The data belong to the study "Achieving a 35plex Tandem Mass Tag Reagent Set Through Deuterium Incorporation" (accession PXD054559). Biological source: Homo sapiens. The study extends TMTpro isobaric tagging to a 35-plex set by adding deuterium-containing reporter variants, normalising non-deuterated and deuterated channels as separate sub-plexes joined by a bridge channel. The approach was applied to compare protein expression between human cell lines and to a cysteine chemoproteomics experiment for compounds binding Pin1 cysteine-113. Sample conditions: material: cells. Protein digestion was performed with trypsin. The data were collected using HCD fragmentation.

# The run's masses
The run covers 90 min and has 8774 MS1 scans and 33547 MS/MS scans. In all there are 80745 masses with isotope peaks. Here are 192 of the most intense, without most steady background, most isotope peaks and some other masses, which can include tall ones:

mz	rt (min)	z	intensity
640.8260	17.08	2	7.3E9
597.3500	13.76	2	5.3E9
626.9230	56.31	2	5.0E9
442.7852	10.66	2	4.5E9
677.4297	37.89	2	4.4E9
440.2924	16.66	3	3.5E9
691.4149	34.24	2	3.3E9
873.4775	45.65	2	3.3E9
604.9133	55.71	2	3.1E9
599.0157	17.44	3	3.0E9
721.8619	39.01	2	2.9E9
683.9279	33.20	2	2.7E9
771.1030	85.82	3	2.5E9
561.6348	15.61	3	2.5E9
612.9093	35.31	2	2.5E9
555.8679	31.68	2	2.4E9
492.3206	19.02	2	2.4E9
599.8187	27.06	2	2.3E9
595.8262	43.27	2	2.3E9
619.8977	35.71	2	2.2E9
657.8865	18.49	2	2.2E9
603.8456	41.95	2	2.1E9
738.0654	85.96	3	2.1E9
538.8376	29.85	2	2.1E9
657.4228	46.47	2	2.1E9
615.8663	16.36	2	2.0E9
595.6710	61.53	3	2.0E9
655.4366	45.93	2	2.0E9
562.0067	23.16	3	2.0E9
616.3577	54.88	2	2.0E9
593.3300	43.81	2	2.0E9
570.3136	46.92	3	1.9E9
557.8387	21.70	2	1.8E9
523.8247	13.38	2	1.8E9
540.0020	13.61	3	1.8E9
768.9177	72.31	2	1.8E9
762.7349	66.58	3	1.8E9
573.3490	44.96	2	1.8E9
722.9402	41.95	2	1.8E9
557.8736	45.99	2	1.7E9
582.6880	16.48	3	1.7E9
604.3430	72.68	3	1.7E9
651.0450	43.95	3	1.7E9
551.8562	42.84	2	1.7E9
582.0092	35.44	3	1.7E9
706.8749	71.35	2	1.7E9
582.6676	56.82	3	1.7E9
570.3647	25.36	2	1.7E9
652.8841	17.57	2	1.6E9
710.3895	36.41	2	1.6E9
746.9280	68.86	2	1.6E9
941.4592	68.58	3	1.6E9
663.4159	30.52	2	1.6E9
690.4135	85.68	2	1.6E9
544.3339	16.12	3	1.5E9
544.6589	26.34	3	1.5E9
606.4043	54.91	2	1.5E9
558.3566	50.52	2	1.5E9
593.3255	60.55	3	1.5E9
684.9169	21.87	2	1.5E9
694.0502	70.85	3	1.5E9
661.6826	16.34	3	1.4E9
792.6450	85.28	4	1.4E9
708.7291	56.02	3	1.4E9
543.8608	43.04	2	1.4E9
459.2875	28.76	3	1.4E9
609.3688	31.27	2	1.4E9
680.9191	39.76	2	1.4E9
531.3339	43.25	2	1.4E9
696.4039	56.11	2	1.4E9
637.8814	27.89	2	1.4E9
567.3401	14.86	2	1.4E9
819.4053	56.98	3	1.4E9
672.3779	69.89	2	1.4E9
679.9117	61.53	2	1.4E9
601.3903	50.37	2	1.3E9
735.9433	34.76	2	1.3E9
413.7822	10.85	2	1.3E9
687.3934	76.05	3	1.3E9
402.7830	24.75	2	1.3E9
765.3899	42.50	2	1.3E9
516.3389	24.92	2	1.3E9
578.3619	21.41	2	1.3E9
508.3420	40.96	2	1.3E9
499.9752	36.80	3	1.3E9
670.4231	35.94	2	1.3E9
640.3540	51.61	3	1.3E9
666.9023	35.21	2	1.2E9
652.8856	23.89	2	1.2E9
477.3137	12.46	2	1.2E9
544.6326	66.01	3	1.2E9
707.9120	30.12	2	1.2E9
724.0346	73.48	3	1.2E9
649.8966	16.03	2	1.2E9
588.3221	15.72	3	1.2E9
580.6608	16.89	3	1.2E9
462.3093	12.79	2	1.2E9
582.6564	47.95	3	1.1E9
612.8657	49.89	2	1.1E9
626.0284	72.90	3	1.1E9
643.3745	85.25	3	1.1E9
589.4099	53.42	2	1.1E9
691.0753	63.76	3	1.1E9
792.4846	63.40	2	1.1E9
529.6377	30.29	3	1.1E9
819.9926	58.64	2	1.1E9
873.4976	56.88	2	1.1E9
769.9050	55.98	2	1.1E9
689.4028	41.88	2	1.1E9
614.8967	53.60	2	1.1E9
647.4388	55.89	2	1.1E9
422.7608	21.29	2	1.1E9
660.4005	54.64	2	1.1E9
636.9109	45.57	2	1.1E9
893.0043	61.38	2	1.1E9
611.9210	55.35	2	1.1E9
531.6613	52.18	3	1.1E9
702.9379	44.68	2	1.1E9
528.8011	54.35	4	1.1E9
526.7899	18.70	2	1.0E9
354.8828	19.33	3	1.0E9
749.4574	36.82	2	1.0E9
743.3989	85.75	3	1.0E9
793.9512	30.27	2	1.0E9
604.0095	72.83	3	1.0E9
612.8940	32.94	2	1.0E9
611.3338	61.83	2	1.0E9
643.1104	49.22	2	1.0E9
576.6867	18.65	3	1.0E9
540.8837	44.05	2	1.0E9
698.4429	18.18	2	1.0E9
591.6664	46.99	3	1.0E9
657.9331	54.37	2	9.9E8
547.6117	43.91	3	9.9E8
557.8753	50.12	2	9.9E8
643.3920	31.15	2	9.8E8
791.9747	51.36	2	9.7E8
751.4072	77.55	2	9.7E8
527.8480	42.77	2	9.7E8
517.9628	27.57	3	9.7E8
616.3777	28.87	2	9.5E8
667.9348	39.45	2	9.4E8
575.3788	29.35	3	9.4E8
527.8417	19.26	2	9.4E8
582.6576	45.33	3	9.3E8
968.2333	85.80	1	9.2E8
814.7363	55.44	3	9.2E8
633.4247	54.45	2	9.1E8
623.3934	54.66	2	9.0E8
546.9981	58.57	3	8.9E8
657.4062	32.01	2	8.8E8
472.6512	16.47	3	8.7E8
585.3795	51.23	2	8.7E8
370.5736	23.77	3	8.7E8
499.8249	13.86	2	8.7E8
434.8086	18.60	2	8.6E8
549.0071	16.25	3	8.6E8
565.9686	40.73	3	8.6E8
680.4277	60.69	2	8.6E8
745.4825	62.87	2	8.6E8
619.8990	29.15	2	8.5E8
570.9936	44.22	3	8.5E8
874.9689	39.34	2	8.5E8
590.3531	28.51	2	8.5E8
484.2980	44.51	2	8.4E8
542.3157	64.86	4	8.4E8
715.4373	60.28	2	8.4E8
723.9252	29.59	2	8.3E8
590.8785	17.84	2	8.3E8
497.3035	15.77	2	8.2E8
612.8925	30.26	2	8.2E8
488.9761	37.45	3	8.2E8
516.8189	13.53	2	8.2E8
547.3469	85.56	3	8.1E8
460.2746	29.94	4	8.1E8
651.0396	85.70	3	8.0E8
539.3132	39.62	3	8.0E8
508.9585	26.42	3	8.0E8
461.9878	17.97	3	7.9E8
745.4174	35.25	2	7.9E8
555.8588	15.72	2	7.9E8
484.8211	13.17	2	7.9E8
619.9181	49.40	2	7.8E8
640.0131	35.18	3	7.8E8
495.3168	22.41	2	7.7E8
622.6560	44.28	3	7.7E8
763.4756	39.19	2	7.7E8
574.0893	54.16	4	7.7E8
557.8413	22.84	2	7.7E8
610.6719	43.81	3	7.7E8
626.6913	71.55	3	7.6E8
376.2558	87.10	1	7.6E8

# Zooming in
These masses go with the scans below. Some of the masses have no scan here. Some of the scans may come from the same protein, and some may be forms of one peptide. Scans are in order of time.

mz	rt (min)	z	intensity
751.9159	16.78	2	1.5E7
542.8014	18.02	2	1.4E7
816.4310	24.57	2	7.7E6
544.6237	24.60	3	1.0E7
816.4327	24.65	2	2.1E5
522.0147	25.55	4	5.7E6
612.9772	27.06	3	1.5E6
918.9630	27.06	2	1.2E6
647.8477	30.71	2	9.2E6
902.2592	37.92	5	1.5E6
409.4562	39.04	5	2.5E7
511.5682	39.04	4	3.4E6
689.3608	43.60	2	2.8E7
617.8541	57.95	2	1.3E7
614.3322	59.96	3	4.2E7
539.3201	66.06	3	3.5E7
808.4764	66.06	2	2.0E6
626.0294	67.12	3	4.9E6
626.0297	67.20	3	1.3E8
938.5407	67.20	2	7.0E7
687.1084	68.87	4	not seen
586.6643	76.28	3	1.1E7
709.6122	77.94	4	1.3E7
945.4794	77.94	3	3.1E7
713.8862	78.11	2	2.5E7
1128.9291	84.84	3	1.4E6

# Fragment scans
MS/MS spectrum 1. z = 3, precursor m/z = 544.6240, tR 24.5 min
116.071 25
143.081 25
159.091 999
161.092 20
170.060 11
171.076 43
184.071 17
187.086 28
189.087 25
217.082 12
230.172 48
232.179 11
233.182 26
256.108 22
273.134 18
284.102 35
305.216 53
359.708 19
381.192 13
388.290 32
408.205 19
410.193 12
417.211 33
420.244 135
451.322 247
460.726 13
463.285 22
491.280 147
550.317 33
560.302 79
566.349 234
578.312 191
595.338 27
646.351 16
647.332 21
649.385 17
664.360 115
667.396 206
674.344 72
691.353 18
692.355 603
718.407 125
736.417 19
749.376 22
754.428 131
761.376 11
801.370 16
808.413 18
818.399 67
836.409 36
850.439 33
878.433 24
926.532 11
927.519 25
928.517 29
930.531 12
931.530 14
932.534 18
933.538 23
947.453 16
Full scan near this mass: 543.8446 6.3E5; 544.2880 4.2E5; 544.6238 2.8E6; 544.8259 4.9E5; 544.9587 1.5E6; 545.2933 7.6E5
Top candidate: [TMTpro]-DASNWSTDK[TMTpro]
Certainty: secure
Protein: Activator of 90 kDa heat shock protein ATPase homolog 1 (AHSA1, O95433)
Ion assignments: 159.09 is immonium W | 161.09 is internal ST-CO | 171.08 is internal ST-H2O | 189.09 is internal ST | 217.08 is internal TD | 305.22 is intact tag | 420.24 is b1 | 451.32 is y1 | 463.29 is a2 | 491.28 is b2 | 550.32 is a3 | 560.30 is b3-H2O | 566.35 is y2 | 578.31 is b3 | 649.39 is y3-H2O | 664.36 is a4 | 667.40 is y3 | 674.34 is b4-H2O | 692.36 is b4 | 736.42 is y4-H2O | 754.43 is y4 | 850.44 is a5 | 878.43 is b5 | 947.45 is b6-H2O

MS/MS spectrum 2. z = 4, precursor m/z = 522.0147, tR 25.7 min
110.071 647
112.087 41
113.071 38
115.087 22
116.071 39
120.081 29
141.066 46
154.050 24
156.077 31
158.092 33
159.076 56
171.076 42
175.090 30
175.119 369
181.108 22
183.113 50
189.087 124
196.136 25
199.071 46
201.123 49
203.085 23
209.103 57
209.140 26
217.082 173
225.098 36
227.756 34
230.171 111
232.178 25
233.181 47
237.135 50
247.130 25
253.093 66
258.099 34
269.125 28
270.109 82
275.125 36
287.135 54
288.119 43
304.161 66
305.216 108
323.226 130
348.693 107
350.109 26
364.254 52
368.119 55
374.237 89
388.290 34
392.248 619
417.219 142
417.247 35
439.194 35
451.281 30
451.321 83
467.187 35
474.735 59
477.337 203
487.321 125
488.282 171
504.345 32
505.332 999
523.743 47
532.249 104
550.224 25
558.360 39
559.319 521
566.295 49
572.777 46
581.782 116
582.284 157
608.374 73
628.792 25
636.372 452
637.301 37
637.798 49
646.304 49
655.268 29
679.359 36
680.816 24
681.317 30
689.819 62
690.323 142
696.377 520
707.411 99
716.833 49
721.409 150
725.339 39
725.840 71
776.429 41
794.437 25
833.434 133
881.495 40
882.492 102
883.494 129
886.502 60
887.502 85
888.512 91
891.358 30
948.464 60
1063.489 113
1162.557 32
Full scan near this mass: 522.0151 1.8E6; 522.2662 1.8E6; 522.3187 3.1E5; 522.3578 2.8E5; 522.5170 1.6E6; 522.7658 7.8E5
Top candidate: [TMTpro]-SLMASEVDDHHAAIER
Certainty: secure
Protein: Ninein (NIN, Q8N4C6)
Ion assignments: 110.07 is immonium H | 112.09 is immonium R-NH3 | 141.07 is internal AS-H2O | 158.09 is y1-NH3 | 159.08 is internal AS | 175.09 is internal MA-CO | 175.12 is y1 | 181.11 is internal HA-CO | 189.09 is internal SE-CO | 199.07 is internal SE-H2O | 203.09 is internal MA | 209.10 is internal HA | 217.08 is internal SE | 225.10 is internal DH-CO | 247.13 is internal HH-CO | 253.09 is internal DH | 270.11 is internal ASE-H2O | 275.13 is internal HH | 287.14 is y2-NH3 | 288.12 is internal ASE | 304.16 is y2 | 305.22 is intact tag | 348.69 is y6^2 | 364.25 is a1 | 368.12 is internal DDH | 392.25 is b1 | 417.22 is y7^2 | 417.25 is y3 | 467.19 is internal VDDH | 474.74 is y8^2 | 477.34 is a2 | 487.32 is b2-H2O | 488.28 is y4 | 505.33 is b2 | 532.25 is y9^2 | 559.32 is y5 | 572.78 is y10-H2O^2 | 581.78 is y10^2 | 582.28 is y10^2 isotope | 608.37 is a3 | 636.37 is b3 | 637.30 is y11-H2O^2 | 637.80 is y11-NH3^2 | 646.30 is y11^2 | 679.36 is y6-NH3 | 680.82 is y12-H2O^2 | 681.32 is y12-H2O^2 isotope | 689.82 is y12^2 | 696.38 is y6 | 707.41 is b4 | 716.83 is y13-NH3^2 | 725.34 is y13^2 | 776.43 is b5-H2O | 794.44 is b5 | 833.43 is y7 | 948.46 is y8 | 1063.49 is y9 | 1162.56 is y10

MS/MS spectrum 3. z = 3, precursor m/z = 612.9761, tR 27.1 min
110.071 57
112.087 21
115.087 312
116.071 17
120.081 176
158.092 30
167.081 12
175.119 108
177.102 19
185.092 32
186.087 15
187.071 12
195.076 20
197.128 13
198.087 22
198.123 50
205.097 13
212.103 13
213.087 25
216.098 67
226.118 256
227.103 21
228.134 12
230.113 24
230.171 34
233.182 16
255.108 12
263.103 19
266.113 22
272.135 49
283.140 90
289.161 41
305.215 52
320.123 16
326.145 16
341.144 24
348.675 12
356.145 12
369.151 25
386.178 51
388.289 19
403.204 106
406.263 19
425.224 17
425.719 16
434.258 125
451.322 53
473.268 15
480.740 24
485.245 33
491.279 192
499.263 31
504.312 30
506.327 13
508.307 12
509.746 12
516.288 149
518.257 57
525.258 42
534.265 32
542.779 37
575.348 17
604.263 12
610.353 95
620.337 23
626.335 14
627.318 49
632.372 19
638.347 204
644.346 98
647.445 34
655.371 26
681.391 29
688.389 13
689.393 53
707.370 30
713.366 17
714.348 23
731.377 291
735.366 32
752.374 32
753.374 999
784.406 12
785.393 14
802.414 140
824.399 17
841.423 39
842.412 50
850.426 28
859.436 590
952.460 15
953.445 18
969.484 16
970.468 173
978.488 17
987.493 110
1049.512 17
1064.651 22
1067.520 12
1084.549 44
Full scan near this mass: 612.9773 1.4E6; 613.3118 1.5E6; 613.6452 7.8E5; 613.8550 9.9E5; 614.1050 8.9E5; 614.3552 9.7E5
Top candidate: [TMTpro]-EGFDPQGASQLNNR
Certainty: secure
Protein: Zinc finger-containing ubiquitin peptidase 1 (ZUP1, Q96AP4)
Ion assignments: 112.09 is immonium R-NH3 | 120.08 is immonium F | 158.09 is y1-NH3 | 175.12 is y1 | 177.10 is internal GF-CO | 185.09 is internal DP-CO | 186.09 is internal QG | 198.09 is internal SQ-H2O | 198.12 is internal PQ-CO | 205.10 is internal GF | 213.09 is internal DP | 216.10 is internal SQ | 226.12 is internal PQ | 228.13 is internal LN | 263.10 is internal FD | 272.14 is y2-NH3 | 283.14 is internal PQG | 289.16 is y2 | 305.22 is intact tag | 320.12 is internal GFD | 341.14 is internal DPQ | 386.18 is y3-NH3 | 403.20 is y3 | 406.26 is a1 | 434.26 is b1 | 473.27 is b2-H2O | 485.25 is y9-H2O^2 | 491.28 is b2 | 499.26 is y4-NH3 | 516.29 is y4 | 534.27 is y10-NH3^2 | 542.78 is y10^2 | 610.35 is a3 | 620.34 is b3-H2O | 627.32 is y5-NH3 | 638.35 is b3 | 644.35 is y5 | 713.37 is y6-H2O | 714.35 is y6-NH3 | 731.38 is y6 | 735.37 is b4-H2O | 753.37 is b4 | 784.41 is y7-H2O | 785.39 is y7-NH3 | 802.41 is y7 | 841.42 is y8-H2O | 842.41 is y8-NH3 | 850.43 is b5 | 859.44 is y8 | 969.48 is y9-H2O | 970.47 is y9-NH3 | 978.49 is b6 | 987.49 is y9 | 1067.52 is y10-NH3 | 1084.55 is y10

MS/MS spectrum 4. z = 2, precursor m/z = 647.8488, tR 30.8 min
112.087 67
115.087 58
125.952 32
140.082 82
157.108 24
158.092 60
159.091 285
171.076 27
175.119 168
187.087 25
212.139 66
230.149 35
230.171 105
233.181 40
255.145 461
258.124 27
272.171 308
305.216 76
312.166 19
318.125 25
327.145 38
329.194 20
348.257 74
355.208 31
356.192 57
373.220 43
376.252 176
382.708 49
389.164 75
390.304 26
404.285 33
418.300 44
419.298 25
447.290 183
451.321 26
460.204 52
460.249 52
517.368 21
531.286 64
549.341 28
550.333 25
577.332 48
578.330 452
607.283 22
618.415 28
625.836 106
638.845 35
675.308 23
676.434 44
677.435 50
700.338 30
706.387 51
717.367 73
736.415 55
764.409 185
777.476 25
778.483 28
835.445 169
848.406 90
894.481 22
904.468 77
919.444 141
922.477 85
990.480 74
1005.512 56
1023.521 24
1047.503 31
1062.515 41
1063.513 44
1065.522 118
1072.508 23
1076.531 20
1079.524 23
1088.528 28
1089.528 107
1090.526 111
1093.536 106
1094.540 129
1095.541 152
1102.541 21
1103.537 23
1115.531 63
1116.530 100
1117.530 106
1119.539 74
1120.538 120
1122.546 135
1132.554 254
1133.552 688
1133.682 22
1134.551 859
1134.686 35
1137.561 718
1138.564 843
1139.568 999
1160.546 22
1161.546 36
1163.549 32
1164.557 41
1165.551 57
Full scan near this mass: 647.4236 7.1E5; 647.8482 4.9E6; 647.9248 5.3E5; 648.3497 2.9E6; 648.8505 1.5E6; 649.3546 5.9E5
Top candidate: [TMTpro]-AAMWASTPR
Certainty: secure
Protein: Ribonucleoprotein PTB-binding 1 (RAVER1, Q8IY67)
Ion assignments: 112.09 is immonium R-NH3 | 157.11 is y1-H2O | 158.09 is y1-NH3 | 159.09 is immonium W | 175.12 is y1 | 255.15 is y2-NH3 | 272.17 is y2 | 305.22 is intact tag | 348.26 is a1 | 355.21 is y3-H2O | 356.19 is y3-NH3 | 373.22 is y3 | 376.25 is b1 | 389.16 is internal AMW | 419.30 is a2 | 447.29 is b2 | 460.20 is internal AMWA | 460.25 is y4 | 531.29 is y5 | 550.33 is a3 | 578.33 is b3 | 638.85 is precursor-H2O^2 | 700.34 is y6-NH3 | 717.37 is y6 | 736.42 is a4 | 764.41 is b4 | 835.45 is b5 | 848.41 is y7 | 894.48 is a6 | 904.47 is b6-H2O | 919.44 is y8 | 922.48 is b6 | 1005.51 is b7-H2O | 1023.52 is b7

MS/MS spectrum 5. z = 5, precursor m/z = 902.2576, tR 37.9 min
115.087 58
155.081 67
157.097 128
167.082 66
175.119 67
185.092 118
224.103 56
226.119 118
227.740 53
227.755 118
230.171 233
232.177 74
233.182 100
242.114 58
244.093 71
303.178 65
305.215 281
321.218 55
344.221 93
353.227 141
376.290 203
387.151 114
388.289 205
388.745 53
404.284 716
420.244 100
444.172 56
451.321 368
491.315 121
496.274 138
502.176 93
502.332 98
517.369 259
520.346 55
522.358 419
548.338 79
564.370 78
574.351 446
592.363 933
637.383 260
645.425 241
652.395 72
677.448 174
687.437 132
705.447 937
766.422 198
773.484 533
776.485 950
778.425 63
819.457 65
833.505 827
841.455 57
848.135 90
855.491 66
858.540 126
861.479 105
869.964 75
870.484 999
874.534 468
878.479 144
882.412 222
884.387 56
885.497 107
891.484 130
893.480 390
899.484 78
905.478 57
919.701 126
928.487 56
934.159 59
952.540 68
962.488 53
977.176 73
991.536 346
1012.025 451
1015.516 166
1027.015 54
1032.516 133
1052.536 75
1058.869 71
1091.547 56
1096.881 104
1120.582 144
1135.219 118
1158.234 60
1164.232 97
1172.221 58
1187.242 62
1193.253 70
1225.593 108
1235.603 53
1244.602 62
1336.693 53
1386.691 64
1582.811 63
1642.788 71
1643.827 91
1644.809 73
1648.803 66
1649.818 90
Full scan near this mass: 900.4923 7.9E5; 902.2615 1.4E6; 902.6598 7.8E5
Top candidate: [TMTpro]-VSTLAGPSSDDEN[Deamidated]EEESK[TMTpro]PEK[TMTpro]EDEPQEDAK[TMTpro]
Certainty: uncertain
Alternative assignments: [TMTpro]-VSTLAGPSSDDENEEESK[TMTpro]PEK[TMTpro]EDEPQEDAK[TMTpro] picked at isotope +1 - outside chance
Either deamidation, or the instrument picked a heavier isotope.
Protein: E3 ubiquitin-protein ligase HECTD1 (HECTD1, Q9ULT8)
Ion assignments (top candidate): 155.08 is internal GP | 157.10 is internal PS-CO | 167.08 is internal PS-H2O | 185.09 is internal PS | 224.10 is internal GPS-H2O | 226.12 is internal PQ | 242.11 is internal GPS | 305.22 is intact tag | 376.29 is a1 | 387.15 is internal PSSD | 404.28 is b1 | 444.17 is internal QEDA | 451.32 is y1 | 491.32 is b2 | 496.27 is y6^2 | 502.18 is internal PSSDD | 522.36 is y2 | 564.37 is a3 | 574.35 is b3-H2O | 592.36 is b3 | 637.38 is y3 | 677.45 is a4 | 687.44 is b4-H2O | 705.45 is b4 | 766.42 is y4 | 776.49 is b5 | 778.43 is internal EESK[TMTpro] | 833.51 is b6 | 848.14 is y14^3 | 934.16 is y16^3 | 977.18 is y17^3 | 991.54 is y6 | 1012.03 is y12^2 | 1015.52 is y18^3 | 1032.52 is internal PEK[TMTpro]EDE | 1091.55 is b22^3 | 1096.88 is y20^3 | 1120.58 is y7 | 1135.22 is y21^3 | 1164.23 is y22^3 | 1193.25 is y23^3 | 1225.59 is y24^3 | 1235.60 is y8 | 1244.60 is y25^3 | 1644.81 is y20^2

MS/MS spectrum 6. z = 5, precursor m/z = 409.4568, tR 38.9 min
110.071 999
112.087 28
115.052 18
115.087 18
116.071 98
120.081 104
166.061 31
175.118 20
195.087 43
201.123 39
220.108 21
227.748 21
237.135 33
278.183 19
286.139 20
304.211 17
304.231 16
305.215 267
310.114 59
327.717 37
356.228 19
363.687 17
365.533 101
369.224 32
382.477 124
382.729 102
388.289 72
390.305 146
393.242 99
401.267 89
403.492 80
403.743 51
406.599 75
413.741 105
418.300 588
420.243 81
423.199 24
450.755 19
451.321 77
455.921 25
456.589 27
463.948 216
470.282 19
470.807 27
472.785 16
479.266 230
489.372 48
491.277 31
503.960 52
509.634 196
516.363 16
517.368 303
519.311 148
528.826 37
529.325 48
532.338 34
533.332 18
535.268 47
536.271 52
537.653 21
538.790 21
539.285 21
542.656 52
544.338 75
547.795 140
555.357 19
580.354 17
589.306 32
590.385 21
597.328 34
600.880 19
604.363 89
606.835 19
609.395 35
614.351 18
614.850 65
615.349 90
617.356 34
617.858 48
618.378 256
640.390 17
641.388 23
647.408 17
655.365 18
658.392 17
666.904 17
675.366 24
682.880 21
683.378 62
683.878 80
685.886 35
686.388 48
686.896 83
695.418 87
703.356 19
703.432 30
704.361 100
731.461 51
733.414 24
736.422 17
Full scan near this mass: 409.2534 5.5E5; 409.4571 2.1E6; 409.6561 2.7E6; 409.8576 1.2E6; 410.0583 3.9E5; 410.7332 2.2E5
Top candidate: [TMTpro]-LVHGDIFRPPRK[TMTpro]
Certainty: secure
Protein: Transmembrane 9 superfamily member 2 (TM9SF2, Q99805)
Ion assignments: 110.07 is immonium H | 112.09 is immonium R-NH3 | 120.08 is immonium F | 195.09 is internal HG | 237.14 is internal VH | 286.14 is internal GDI | 304.21 is y2^2 | 305.22 is intact tag | 310.11 is internal HGD | 327.72 is b3^2 | 356.23 is b4^2 | 390.31 is a1 | 401.27 is y4^2 | 406.60 is y7^3 | 413.74 is b5^2 | 418.30 is b1 | 423.20 is internal HGDI | 451.32 is y1 | 463.95 is y9^3 | 470.28 is b6^2 | 470.81 is y5-NH3^2 | 489.37 is a2 | 509.63 is y10^3 | 517.37 is b2 | 542.66 is y11^3 | 544.34 is y6-NH3^2 | 600.88 is y7-NH3^2 | 609.40 is y7^2 | 658.39 is y8-NH3^2 | 666.90 is y8^2 | 695.42 is y9^2

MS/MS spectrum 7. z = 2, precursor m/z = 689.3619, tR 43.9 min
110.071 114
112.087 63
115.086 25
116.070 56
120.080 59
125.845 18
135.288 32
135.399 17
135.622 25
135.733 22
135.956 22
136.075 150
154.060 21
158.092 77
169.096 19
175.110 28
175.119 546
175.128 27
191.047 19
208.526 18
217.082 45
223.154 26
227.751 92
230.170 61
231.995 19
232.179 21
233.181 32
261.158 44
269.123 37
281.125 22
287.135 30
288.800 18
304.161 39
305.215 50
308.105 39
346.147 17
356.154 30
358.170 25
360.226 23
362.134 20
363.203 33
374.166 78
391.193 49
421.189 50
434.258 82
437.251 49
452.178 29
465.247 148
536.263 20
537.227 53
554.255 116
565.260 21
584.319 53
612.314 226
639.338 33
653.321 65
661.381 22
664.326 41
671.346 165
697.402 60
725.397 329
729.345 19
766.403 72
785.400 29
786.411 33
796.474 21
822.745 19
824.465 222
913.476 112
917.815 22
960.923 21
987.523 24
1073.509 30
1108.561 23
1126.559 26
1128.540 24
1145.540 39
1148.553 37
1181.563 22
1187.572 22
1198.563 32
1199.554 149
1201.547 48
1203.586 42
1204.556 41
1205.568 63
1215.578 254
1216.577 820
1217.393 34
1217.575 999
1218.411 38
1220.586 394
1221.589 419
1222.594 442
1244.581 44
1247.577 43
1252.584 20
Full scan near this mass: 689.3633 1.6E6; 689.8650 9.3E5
Top candidate: [TMTpro]-C[Carbamidomethyl]FLVYSER
Certainty: secure
Protein: Ribonucleoprotein PTB-binding 1 (RAVER1, Q8IY67)
Ion assignments: 112.09 is immonium R-NH3 | 120.08 is immonium F | 136.08 is immonium Y | 158.09 is y1-NH3 | 175.12 is y1 | 287.14 is y2-NH3 | 304.16 is y2 | 305.22 is intact tag | 360.23 is internal FLV | 374.17 is y3-NH3 | 391.19 is y3 | 437.25 is a1 | 465.25 is b1 | 537.23 is y4-NH3 | 554.26 is y4 | 584.32 is a2 | 612.31 is b2 | 653.32 is y5 | 697.40 is a3 | 725.40 is b3 | 766.40 is y6 | 796.47 is a4 | 824.47 is b4 | 913.48 is y7 | 987.52 is b5

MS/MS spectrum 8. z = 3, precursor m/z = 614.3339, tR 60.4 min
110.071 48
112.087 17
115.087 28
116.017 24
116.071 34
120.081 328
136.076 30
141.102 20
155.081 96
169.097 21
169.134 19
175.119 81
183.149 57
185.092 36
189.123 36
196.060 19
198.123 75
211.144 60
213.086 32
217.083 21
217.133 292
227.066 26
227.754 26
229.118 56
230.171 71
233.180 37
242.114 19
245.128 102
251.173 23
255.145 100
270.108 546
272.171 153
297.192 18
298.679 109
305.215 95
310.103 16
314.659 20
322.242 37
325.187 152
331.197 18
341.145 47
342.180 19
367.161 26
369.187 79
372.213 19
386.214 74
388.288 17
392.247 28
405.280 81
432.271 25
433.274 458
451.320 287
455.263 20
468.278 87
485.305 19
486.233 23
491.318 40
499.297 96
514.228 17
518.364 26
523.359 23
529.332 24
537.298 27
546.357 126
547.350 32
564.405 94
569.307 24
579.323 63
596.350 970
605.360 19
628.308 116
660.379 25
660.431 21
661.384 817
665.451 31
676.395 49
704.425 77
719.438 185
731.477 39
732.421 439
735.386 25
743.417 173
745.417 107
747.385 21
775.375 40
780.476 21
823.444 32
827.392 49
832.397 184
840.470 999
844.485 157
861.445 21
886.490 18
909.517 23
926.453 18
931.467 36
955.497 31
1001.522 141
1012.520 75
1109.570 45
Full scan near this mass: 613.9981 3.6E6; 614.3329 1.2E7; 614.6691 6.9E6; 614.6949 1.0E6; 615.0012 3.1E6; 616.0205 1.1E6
Top candidate: [TMTpro]-QIDAPGDPFPLNPR
Certainty: secure
Protein: Pre-rRNA-processing protein TSR1 homolog (TSR1, Q2NL82)
Ion assignments: 112.09 is immonium R-NH3 | 120.08 is immonium F | 141.10 is internal AP-CO | 155.08 is internal PG | 169.10 is internal AP | 175.12 is y1 | 183.15 is internal PL-CO | 185.09 is internal DP-CO | 211.14 is internal PL | 213.09 is internal DP | 217.13 is internal PF-CO | 229.12 is internal ID | 245.13 is internal PF | 255.15 is y2-NH3 | 270.11 is internal PGD | 272.17 is y2 | 298.68 is y5^2 | 305.22 is intact tag | 325.19 is internal PLN | 341.15 is internal DAPG | 342.18 is internal PFP | 367.16 is internal PGDP | 369.19 is y3-NH3 | 372.21 is y6^2 | 386.21 is y3 | 405.28 is a1 | 433.27 is b1 | 455.26 is internal PFPL | 499.30 is y4 | 514.23 is internal PGDPF | 518.36 is a2 | 529.33 is b2-NH3 | 546.36 is b2 | 569.31 is internal PFPLN | 579.32 is y5-NH3 | 596.35 is y5 | 661.38 is b3 | 704.43 is a4 | 732.42 is b4 | 743.42 is y6 | 823.44 is y7-NH3 | 840.47 is y7 | 886.49 is b6 | 955.50 is y8 | 1001.52 is b7 | 1012.52 is y9 | 1109.57 is y10
Likely also present: [TMTpro]-YC[Carbamidomethyl]FGVEDTLK[TMTpro] [z=3] - 451.32 is y1 | 564.41 is y2 | 628.31 is b2 | 665.45 is y3 | 775.38 is b3 | 780.48 is y4 | 832.40 is b4 | 909.52 is y5 | 931.47 is b5

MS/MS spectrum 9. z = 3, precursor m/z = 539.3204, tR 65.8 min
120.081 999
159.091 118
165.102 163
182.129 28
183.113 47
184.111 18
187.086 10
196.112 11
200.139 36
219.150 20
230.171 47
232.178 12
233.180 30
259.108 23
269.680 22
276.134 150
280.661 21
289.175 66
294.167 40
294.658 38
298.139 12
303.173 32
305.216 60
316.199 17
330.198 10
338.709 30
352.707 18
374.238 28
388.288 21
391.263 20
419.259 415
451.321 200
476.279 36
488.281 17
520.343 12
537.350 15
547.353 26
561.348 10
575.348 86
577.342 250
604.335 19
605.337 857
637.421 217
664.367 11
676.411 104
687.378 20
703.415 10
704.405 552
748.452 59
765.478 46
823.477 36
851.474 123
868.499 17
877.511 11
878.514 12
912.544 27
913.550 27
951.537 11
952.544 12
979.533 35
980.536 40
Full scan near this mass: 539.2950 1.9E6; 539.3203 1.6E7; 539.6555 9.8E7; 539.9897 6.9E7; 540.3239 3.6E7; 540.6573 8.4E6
Top candidate: [TMTpro]-NWVFQVSK[TMTpro]
Certainty: secure
Protein: E3 ubiquitin-protein ligase HECTD1 (HECTD1, Q9ULT8)
Ion assignments: 120.08 is immonium F | 159.09 is immonium W | 269.68 is y2^2 | 276.13 is internal FQ | 305.22 is intact tag | 374.24 is y4-H2O^2 | 391.26 is a1 | 419.26 is b1 | 451.32 is y1 | 520.34 is y2-H2O | 577.34 is a2 | 605.34 is b2 | 637.42 is y3 | 676.41 is a3 | 687.38 is b3-NH3 | 704.41 is b3 | 748.45 is y4-NH3 | 765.48 is y4 | 823.48 is a4 | 851.47 is b4 | 912.54 is y5 | 913.55 is y5 isotope | 951.54 is a5 | 952.54 is a5 isotope | 979.53 is b5 | 980.54 is b5 isotope

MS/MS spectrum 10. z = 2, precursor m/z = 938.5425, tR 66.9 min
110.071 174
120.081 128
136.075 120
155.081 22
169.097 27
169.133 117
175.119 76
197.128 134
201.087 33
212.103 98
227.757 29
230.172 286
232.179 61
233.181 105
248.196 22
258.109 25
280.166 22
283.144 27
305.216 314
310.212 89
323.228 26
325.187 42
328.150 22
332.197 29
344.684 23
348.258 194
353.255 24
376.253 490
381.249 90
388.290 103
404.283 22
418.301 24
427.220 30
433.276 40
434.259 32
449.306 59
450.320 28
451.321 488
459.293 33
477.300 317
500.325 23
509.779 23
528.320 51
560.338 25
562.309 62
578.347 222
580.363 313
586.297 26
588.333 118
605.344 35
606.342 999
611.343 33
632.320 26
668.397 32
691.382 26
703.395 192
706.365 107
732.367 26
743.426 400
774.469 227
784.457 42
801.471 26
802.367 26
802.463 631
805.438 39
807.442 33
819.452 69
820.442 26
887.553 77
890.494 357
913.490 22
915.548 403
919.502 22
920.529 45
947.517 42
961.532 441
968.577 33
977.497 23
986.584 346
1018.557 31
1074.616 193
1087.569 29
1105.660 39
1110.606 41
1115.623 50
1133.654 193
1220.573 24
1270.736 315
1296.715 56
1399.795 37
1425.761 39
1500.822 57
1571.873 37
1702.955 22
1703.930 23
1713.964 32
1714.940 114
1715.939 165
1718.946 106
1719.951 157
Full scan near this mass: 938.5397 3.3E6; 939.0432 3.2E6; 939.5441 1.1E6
Top candidate: [TMTpro]-ATEPVIAFYEK[TMTpro]
Certainty: secure
Protein: Adenylate kinase isoenzyme 1 (AK1, P00568)
Ion assignments: 120.08 is immonium F | 136.08 is immonium Y | 169.13 is internal PV-CO | 197.13 is internal PV | 305.22 is intact tag | 310.21 is internal PVI | 328.15 is internal TEP | 332.20 is internal IAF | 348.26 is a1 | 376.25 is b1 | 381.25 is internal PVIA | 427.22 is internal TEPV | 449.31 is a2 | 451.32 is y1 | 459.29 is b2-H2O | 477.30 is b2 | 528.32 is internal PVIAF | 578.35 is a3 | 580.36 is y2 | 588.33 is b3-H2O | 606.34 is b3 | 691.38 is y9-H2O^2 | 703.40 is b4 | 743.43 is y3 | 774.47 is a5 | 784.46 is b5-H2O | 802.46 is b5 | 887.55 is a6 | 890.49 is y4 | 915.55 is b6 | 961.53 is y5 | 968.58 is b7-H2O | 986.58 is b7 | 1074.62 is y6 | 1105.66 is a8 | 1133.65 is b8 | 1270.74 is y8 | 1296.72 is b9 | 1425.76 is b10 | 1500.82 is y10

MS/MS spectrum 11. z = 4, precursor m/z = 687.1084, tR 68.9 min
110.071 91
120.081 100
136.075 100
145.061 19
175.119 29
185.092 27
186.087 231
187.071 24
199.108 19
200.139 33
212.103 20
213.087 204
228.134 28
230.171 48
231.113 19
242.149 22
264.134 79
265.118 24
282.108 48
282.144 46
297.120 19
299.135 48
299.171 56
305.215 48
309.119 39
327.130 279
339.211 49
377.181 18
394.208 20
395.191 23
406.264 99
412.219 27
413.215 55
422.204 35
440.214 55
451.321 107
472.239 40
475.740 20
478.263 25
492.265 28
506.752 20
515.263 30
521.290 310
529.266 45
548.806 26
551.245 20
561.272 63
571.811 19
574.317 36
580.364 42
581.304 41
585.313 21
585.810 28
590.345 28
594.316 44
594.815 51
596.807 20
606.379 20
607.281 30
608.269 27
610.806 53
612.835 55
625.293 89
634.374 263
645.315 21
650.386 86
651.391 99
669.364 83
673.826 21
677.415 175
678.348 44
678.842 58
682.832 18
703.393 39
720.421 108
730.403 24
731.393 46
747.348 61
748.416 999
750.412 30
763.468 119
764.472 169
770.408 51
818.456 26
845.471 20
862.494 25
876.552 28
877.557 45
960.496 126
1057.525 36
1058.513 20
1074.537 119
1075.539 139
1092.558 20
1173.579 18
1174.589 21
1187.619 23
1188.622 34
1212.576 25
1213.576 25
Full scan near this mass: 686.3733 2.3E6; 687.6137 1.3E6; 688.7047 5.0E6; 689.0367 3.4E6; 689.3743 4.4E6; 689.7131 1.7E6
Top candidate: [TMTpro]-FHM[Oxidation]VDGNVSGEFTDLVPEK[TMTpro]
Certainty: probable
Protein: Activator of 90 kDa heat shock protein ATPase homolog 1 (AHSA1, O95433)
Ion assignments: 110.07 is immonium H | 120.08 is immonium F | 305.22 is intact tag | 339.21 is y3^2 | 451.32 is y1 | 475.74 is b5^2 | 561.27 is b7^2 | 580.36 is y2 | 610.81 is b8^2 | 645.32 is b9-H2O^2 | 673.83 is b10-H2O^2 | 677.42 is y3 | 682.83 is b10^2 | 747.35 is b11^2

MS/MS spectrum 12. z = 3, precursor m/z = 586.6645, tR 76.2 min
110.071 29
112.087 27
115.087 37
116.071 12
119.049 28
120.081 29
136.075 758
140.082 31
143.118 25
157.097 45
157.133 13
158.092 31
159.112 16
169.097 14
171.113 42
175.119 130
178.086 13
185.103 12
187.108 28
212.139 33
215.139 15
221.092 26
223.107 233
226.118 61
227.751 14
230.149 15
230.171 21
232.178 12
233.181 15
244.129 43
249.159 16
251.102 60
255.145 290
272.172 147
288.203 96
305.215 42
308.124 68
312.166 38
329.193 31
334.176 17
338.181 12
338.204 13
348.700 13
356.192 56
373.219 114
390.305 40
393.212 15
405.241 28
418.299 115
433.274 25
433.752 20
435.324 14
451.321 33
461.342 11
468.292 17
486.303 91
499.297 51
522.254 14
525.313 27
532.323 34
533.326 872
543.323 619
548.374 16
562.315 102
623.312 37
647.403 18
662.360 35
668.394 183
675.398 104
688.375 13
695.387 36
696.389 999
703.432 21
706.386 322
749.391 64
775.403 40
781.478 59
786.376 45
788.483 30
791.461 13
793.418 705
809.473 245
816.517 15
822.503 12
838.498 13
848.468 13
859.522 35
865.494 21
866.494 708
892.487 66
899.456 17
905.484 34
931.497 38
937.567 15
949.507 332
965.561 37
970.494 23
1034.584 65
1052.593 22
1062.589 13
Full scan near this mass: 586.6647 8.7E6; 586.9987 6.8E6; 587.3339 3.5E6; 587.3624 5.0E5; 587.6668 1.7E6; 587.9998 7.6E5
Top candidate: [TMTpro]-LDYLGVSYGLTPR
Certainty: secure
Protein: RNA cytidine acetyltransferase (NAT10, Q9H0A0)
Ion assignments: 112.09 is immonium R-NH3 | 136.08 is immonium Y | 143.12 is internal LG-CO | 157.10 is internal GV | 158.09 is y1-NH3 | 159.11 is internal VS-CO | 169.10 is internal VS-H2O | 171.11 is internal LG | 175.12 is y1 | 187.11 is internal VS | 215.14 is internal LT | 221.09 is internal YG | 223.11 is internal SY-CO | 226.12 is internal GVS-H2O | 244.13 is internal GVS | 251.10 is internal SY | 255.15 is y2-NH3 | 272.17 is y2 | 305.22 is intact tag | 308.12 is internal SYG | 334.18 is internal YLG | 356.19 is y3-NH3 | 373.22 is y3 | 390.31 is a1 | 418.30 is b1 | 468.29 is y4-H2O | 486.30 is y4 | 525.31 is y5-H2O | 533.33 is b2 | 543.32 is y5 | 668.39 is a3 | 688.38 is y6-H2O | 696.39 is b3 | 706.39 is y6 | 775.40 is y7-H2O | 781.48 is a4 | 791.46 is b4-H2O | 793.42 is y7 | 809.47 is b4 | 838.50 is a5 | 866.49 is b5 | 892.49 is y8 | 931.50 is y9-H2O | 937.57 is a6 | 949.51 is y9 | 965.56 is b6 | 1034.58 is b7-H2O | 1052.59 is b7 | 1062.59 is y10

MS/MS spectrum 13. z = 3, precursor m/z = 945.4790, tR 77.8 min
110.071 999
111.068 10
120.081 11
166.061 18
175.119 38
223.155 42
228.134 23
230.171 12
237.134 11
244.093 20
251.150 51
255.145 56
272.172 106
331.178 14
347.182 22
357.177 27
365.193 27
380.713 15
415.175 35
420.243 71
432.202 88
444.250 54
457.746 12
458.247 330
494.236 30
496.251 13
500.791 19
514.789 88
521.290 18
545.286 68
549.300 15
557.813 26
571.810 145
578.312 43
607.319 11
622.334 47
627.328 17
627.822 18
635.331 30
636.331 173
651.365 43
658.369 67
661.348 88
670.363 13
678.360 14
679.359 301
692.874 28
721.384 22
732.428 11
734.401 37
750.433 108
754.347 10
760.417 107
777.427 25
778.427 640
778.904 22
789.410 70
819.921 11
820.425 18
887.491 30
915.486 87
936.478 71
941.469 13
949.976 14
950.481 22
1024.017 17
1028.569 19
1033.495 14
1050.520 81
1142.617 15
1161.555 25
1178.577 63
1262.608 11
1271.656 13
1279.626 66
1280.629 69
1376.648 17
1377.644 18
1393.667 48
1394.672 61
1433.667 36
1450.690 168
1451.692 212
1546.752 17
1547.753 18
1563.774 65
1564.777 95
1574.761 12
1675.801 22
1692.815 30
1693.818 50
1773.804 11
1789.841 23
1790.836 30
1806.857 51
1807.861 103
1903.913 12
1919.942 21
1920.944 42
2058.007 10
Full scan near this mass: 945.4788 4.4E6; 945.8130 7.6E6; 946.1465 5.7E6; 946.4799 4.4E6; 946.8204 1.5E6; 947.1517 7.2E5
Top candidate: [TMTpro]-DTGTVHLNELGNTQNFMLLC[Carbamidomethyl]PR
Certainty: secure
Protein: Pre-rRNA-processing protein TSR1 homolog (TSR1, Q2NL82)
Ion assignments: 110.07 is immonium H | 120.08 is immonium F | 175.12 is y1 | 223.16 is internal HL-CO | 228.13 is internal LN | 237.13 is internal VH | 244.09 is internal NE | 251.15 is internal HL | 255.15 is y2-NH3 | 272.17 is y2 | 357.18 is internal LNE | 365.19 is internal HLN | 415.18 is y3-NH3 | 420.24 is b1 | 432.20 is y3 | 458.25 is b6^2 | 494.24 is internal HLNE | 514.79 is b7^2 | 521.29 is b2 | 545.29 is y4 | 571.81 is b8^2 | 578.31 is b3 | 627.33 is b9-H2O^2 | 627.82 is b9-NH3^2 | 636.33 is b9^2 | 651.37 is a4 | 658.37 is y5 | 661.35 is b4-H2O | 679.36 is b4 | 692.87 is b10^2 | 721.38 is b11^2 | 750.43 is a5 | 760.42 is b5-H2O | 778.43 is b5 | 789.41 is y6 | 819.92 is b13-H2O^2 | 820.43 is b13-H2O^2 isotope | 887.49 is a6 | 915.49 is b6 | 936.48 is y7 | 941.47 is b15-NH3^2 | 949.98 is b15^2 | 950.48 is b15^2 isotope | 1028.57 is b7 | 1033.50 is y8-NH3 | 1050.52 is y8 | 1142.62 is b8 | 1161.56 is y9-NH3 | 1178.58 is y9 | 1262.61 is y10-NH3 | 1271.66 is b9 | 1279.63 is y10 | 1280.63 is y10 isotope | 1376.65 is y11-NH3 | 1377.64 is y11-NH3 isotope | 1393.67 is y11 | 1394.67 is y11 isotope | 1433.67 is y12-NH3 | 1450.69 is y12 | 1451.69 is y12 isotope | 1546.75 is y13-NH3 | 1547.75 is y13-NH3 isotope | 1563.77 is y13 | 1564.78 is y13 isotope | 1675.80 is y14-NH3 | 1692.82 is y14 | 1693.82 is y14 isotope | 1789.84 is y15-NH3 | 1790.84 is y15-NH3 isotope | 1806.86 is y15 | 1807.86 is y15 isotope | 1919.94 is y16 | 1920.94 is y16 isotope

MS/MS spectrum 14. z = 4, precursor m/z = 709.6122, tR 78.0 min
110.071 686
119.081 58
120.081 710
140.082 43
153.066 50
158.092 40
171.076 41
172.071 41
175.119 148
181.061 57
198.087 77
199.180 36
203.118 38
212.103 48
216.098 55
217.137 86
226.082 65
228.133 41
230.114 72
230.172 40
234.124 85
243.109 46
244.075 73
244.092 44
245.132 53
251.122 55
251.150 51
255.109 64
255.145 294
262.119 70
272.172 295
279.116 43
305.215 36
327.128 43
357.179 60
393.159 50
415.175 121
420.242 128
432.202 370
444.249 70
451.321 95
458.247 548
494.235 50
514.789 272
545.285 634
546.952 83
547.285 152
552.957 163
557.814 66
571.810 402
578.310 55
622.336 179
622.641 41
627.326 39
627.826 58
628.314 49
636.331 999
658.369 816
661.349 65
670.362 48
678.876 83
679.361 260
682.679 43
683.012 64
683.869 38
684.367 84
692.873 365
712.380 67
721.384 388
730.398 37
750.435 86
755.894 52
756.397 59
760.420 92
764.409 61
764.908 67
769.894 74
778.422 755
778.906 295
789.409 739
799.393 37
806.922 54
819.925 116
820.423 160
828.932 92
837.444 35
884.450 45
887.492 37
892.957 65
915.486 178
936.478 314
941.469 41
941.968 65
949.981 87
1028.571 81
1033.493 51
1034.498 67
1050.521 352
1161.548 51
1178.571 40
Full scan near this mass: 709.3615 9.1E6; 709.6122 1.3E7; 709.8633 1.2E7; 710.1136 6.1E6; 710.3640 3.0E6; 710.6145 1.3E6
Top candidate: [TMTpro]-DTGTVHLNELGNTQNFMLLC[Carbamidomethyl]PR picked at isotope +1
Certainty: secure
Protein: Pre-rRNA-processing protein TSR1 homolog (TSR1, Q2NL82)
Ion assignments: 110.07 is immonium H | 120.08 is immonium F | 158.09 is y1-NH3 | 172.07 is internal GN | 175.12 is y1 | 198.09 is internal NT-H2O | 212.10 is internal TQ-H2O | 216.10 is internal NT | 217.14 is internal ML-CO | 226.08 is internal NE-H2O | 228.13 is internal LN | 230.11 is internal TQ | 234.12 is internal NF-CO | 243.11 is internal QN | 244.09 is internal NE | 245.13 is internal ML | 251.12 is internal FM-CO | 251.15 is internal HL | 255.15 is y2-NH3 | 262.12 is internal NF | 272.17 is y2 | 279.12 is internal FM | 305.22 is intact tag | 357.18 is internal LNE | 393.16 is internal NFM | 415.18 is y3-NH3 | 420.24 is b1 | 432.20 is y3 | 458.25 is b6^2 | 494.24 is internal HLNE | 514.79 is b7^2 | 545.29 is y4 | 571.81 is b8^2 | 578.31 is b3 | 627.33 is b9-H2O^2 | 627.83 is b9-H2O^2 isotope | 636.33 is b9^2 | 658.37 is y5 | 661.35 is b4-H2O | 679.36 is b4 | 683.87 is b10-H2O^2 | 684.37 is b10-NH3^2 | 692.87 is b10^2 | 712.38 is b11-H2O^2 | 721.38 is b11^2 | 750.44 is a5 | 760.42 is b5-H2O | 769.89 is b12-NH3^2 | 778.42 is b5 | 789.41 is y6 | 819.93 is b13-H2O^2 | 820.42 is b13-NH3^2 | 828.93 is b13^2 | 884.45 is b14-NH3^2 | 887.49 is a6 | 892.96 is b14^2 | 915.49 is b6 | 936.48 is y7 | 941.47 is b15-NH3^2 | 941.97 is b15-NH3^2 isotope | 949.98 is b15^2 | 1028.57 is b7 | 1033.49 is y8-NH3 | 1034.50 is y8-NH3 isotope | 1050.52 is y8 | 1161.55 is y9-NH3 | 1178.57 is y9

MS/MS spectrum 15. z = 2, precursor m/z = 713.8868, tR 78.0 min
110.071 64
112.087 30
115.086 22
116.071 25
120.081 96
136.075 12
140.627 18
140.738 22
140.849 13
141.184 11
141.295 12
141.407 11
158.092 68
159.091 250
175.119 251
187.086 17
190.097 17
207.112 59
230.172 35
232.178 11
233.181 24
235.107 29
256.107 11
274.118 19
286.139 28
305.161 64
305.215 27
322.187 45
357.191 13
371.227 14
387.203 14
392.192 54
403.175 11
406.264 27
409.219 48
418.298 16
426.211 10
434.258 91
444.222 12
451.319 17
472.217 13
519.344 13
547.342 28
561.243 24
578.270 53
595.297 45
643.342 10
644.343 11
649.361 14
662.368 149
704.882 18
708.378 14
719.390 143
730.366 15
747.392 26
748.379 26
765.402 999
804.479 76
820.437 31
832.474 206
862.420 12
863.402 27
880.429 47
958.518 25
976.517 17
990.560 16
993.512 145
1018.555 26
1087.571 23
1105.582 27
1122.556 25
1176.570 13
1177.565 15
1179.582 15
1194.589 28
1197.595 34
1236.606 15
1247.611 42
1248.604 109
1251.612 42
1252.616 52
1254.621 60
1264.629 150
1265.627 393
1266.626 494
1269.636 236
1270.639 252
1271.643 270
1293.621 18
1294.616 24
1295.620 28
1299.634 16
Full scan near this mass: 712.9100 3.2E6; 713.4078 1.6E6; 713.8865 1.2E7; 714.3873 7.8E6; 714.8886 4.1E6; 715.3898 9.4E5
Top candidate: [TMTpro]-ELDGLWSFR
Certainty: secure
Protein: Beta-glucuronidase (GUSB, P08236)
Ion assignments: 112.09 is immonium R-NH3 | 120.08 is immonium F | 158.09 is y1-NH3 | 159.09 is immonium W | 175.12 is y1 | 207.11 is internal SF-CO | 235.11 is internal SF | 256.11 is internal WS-H2O | 274.12 is internal WS | 286.14 is internal LDG | 305.16 is y2-NH3 | 305.22 is intact tag | 322.19 is y2 | 357.19 is internal GLW | 387.20 is internal LWS | 392.19 is y3-NH3 | 406.26 is a1 | 409.22 is y3 | 434.26 is b1 | 444.22 is internal GLWS | 472.22 is internal DGLW | 519.34 is a2 | 547.34 is b2 | 578.27 is y4-NH3 | 595.30 is y4 | 662.37 is b3 | 704.88 is precursor-H2O^2 | 708.38 is y5 | 719.39 is b4 | 747.39 is y6-H2O | 748.38 is y6-NH3 | 765.40 is y6 | 804.48 is a5 | 832.47 is b5 | 862.42 is y7-H2O | 863.40 is y7-NH3 | 880.43 is y7 | 990.56 is a6 | 993.51 is y8 | 1018.56 is b6 | 1087.57 is b7-H2O | 1105.58 is b7

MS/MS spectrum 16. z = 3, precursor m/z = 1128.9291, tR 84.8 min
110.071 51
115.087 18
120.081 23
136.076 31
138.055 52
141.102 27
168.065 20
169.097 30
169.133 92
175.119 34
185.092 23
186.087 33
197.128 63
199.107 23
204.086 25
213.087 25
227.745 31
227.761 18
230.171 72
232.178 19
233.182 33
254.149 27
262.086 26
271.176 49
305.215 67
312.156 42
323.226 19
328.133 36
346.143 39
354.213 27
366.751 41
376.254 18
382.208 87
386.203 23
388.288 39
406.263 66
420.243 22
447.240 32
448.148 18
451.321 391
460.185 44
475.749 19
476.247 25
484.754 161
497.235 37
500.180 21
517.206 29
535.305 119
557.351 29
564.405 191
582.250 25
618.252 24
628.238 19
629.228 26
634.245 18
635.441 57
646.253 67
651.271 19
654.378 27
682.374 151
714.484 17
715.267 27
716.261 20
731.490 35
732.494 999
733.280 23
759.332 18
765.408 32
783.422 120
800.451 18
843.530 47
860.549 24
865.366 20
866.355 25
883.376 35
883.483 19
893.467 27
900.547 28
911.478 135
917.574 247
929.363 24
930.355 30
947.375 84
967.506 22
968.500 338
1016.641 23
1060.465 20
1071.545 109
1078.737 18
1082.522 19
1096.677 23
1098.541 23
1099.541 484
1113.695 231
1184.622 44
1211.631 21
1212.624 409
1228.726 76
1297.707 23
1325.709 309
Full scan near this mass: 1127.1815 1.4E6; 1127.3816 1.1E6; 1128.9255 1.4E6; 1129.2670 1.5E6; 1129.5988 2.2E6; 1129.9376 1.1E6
Top candidate: [TMTpro]-TEFTQGMILPTM[Oxidation]NGESVDPVGQPALK[TMTpro]
Certainty: secure
Protein: Activator of 90 kDa heat shock protein ATPase homolog 1 (AHSA1, O95433)
Ion assignments: 120.08 is immonium F | 141.10 is internal PA-CO | 169.10 is internal PA | 169.13 is internal PV-CO | 185.09 is internal DP-CO | 186.09 is internal QG | 197.13 is internal PV | 199.11 is internal PT | 213.09 is internal DP | 254.15 is internal PVG | 262.09 is internal M[Oxidation]N | 305.22 is intact tag | 312.16 is internal VDP | 328.13 is internal PTM[Oxidation]-H2O | 346.14 is internal PTM[Oxidation] | 366.75 is y4^2 | 382.21 is internal PVGQ | 406.26 is b1 | 448.15 is internal M[Oxidation]NGE | 451.32 is y1 | 460.19 is internal PTM[Oxidation]N | 517.21 is internal PTM[Oxidation]NG | 535.31 is b2 | 557.35 is y8^2 | 564.41 is y2 | 635.44 is y3 | 646.25 is internal PTM[Oxidation]NGE | 654.38 is a3 | 682.37 is b3 | 714.48 is y4-H2O | 732.49 is y4 | 765.41 is b4-H2O | 783.42 is b4 | 843.53 is y5-NH3 | 860.55 is y5 | 883.48 is a5 | 893.47 is b5-H2O | 900.55 is y6-NH3 | 911.48 is b5 | 917.57 is y6 | 968.50 is b6 | 1016.64 is y7 | 1071.55 is a7 | 1082.52 is b7-NH3 | 1096.68 is y8-NH3 | 1099.54 is b7 | 1113.70 is y8 | 1212.62 is b8 | 1228.73 is y9 | 1297.71 is a9 | 1325.71 is b9

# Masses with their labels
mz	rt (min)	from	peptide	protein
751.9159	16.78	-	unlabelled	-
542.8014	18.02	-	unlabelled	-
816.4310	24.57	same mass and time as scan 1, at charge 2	[TMTpro]-DASNWSTDK[TMTpro]	AHSA1
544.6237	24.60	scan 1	[TMTpro]-DASNWSTDK[TMTpro]	AHSA1
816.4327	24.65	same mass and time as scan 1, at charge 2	[TMTpro]-DASNWSTDK[TMTpro]	AHSA1
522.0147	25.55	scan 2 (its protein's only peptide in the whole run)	[TMTpro]-SLMASEVDDHHAAIER	NIN (rests on one peptide)
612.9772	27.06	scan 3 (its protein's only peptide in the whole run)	[TMTpro]-EGFDPQGASQLNNR	ZUP1 (rests on one peptide)
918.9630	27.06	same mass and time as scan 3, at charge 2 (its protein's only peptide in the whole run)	[TMTpro]-EGFDPQGASQLNNR	ZUP1 (rests on one peptide)
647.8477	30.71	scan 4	[TMTpro]-AAMWASTPR	RAVER1
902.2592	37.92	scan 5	[TMTpro]-VSTLAGPSSDDEN[Deamidated]EEESK[TMTpro]PEK[TMTpro]EDEPQEDAK[TMTpro] (uncertain)	HECTD1
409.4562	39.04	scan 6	[TMTpro]-LVHGDIFRPPRK[TMTpro]	TM9SF2
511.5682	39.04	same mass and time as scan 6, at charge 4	[TMTpro]-LVHGDIFRPPRK[TMTpro]	TM9SF2
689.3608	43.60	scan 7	[TMTpro]-C[Carbamidomethyl]FLVYSER	RAVER1
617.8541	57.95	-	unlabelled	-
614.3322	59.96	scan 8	[TMTpro]-QIDAPGDPFPLNPR	TSR1
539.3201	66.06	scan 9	[TMTpro]-NWVFQVSK[TMTpro]	HECTD1
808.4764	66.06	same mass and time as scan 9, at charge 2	[TMTpro]-NWVFQVSK[TMTpro]	HECTD1
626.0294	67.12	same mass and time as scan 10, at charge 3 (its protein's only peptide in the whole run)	[TMTpro]-ATEPVIAFYEK[TMTpro]	AK1 (rests on one peptide)
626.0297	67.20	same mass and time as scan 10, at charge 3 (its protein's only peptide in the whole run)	[TMTpro]-ATEPVIAFYEK[TMTpro]	AK1 (rests on one peptide)
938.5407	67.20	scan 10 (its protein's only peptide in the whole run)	[TMTpro]-ATEPVIAFYEK[TMTpro]	AK1 (rests on one peptide)
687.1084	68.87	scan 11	[TMTpro]-FHM[Oxidation]VDGNVSGEFTDLVPEK[TMTpro]	AHSA1
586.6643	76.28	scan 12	[TMTpro]-LDYLGVSYGLTPR	NAT10
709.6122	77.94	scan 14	[TMTpro]-DTGTVHLNELGNTQNFMLLC[Carbamidomethyl]PR picked at isotope +1	TSR1
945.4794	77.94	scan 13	[TMTpro]-DTGTVHLNELGNTQNFMLLC[Carbamidomethyl]PR	TSR1
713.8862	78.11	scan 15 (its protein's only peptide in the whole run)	[TMTpro]-ELDGLWSFR	GUSB (rests on one peptide)
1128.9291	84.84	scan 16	[TMTpro]-TEFTQGMILPTM[Oxidation]NGESVDPVGQPALK[TMTpro]	AHSA1

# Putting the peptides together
- Scans 1, 11 and 16: 3 peptides of Activator of 90 kDa heat shock protein ATPase homolog 1 (AHSA1, O95433). These scans cover residues 31-39, 157-182 and 250-268 of its 338 residues.
- Scans 4 and 7: 2 peptides of Ribonucleoprotein PTB-binding 1 (RAVER1, Q8IY67). These scans cover residues 161-168 and 588-596 of its 606 residues.
- Scans 5 and 9: 2 peptides of E3 ubiquitin-protein ligase HECTD1 (HECTD1, Q9ULT8). These scans cover residues 624-653 and 1165-1172 of its 2610 residues.
- Scans 8, 13 and 14: 2 peptides of Pre-rRNA-processing protein TSR1 homolog (TSR1, Q2NL82). These scans cover residues 107-128 and 301-314 of its 804 residues.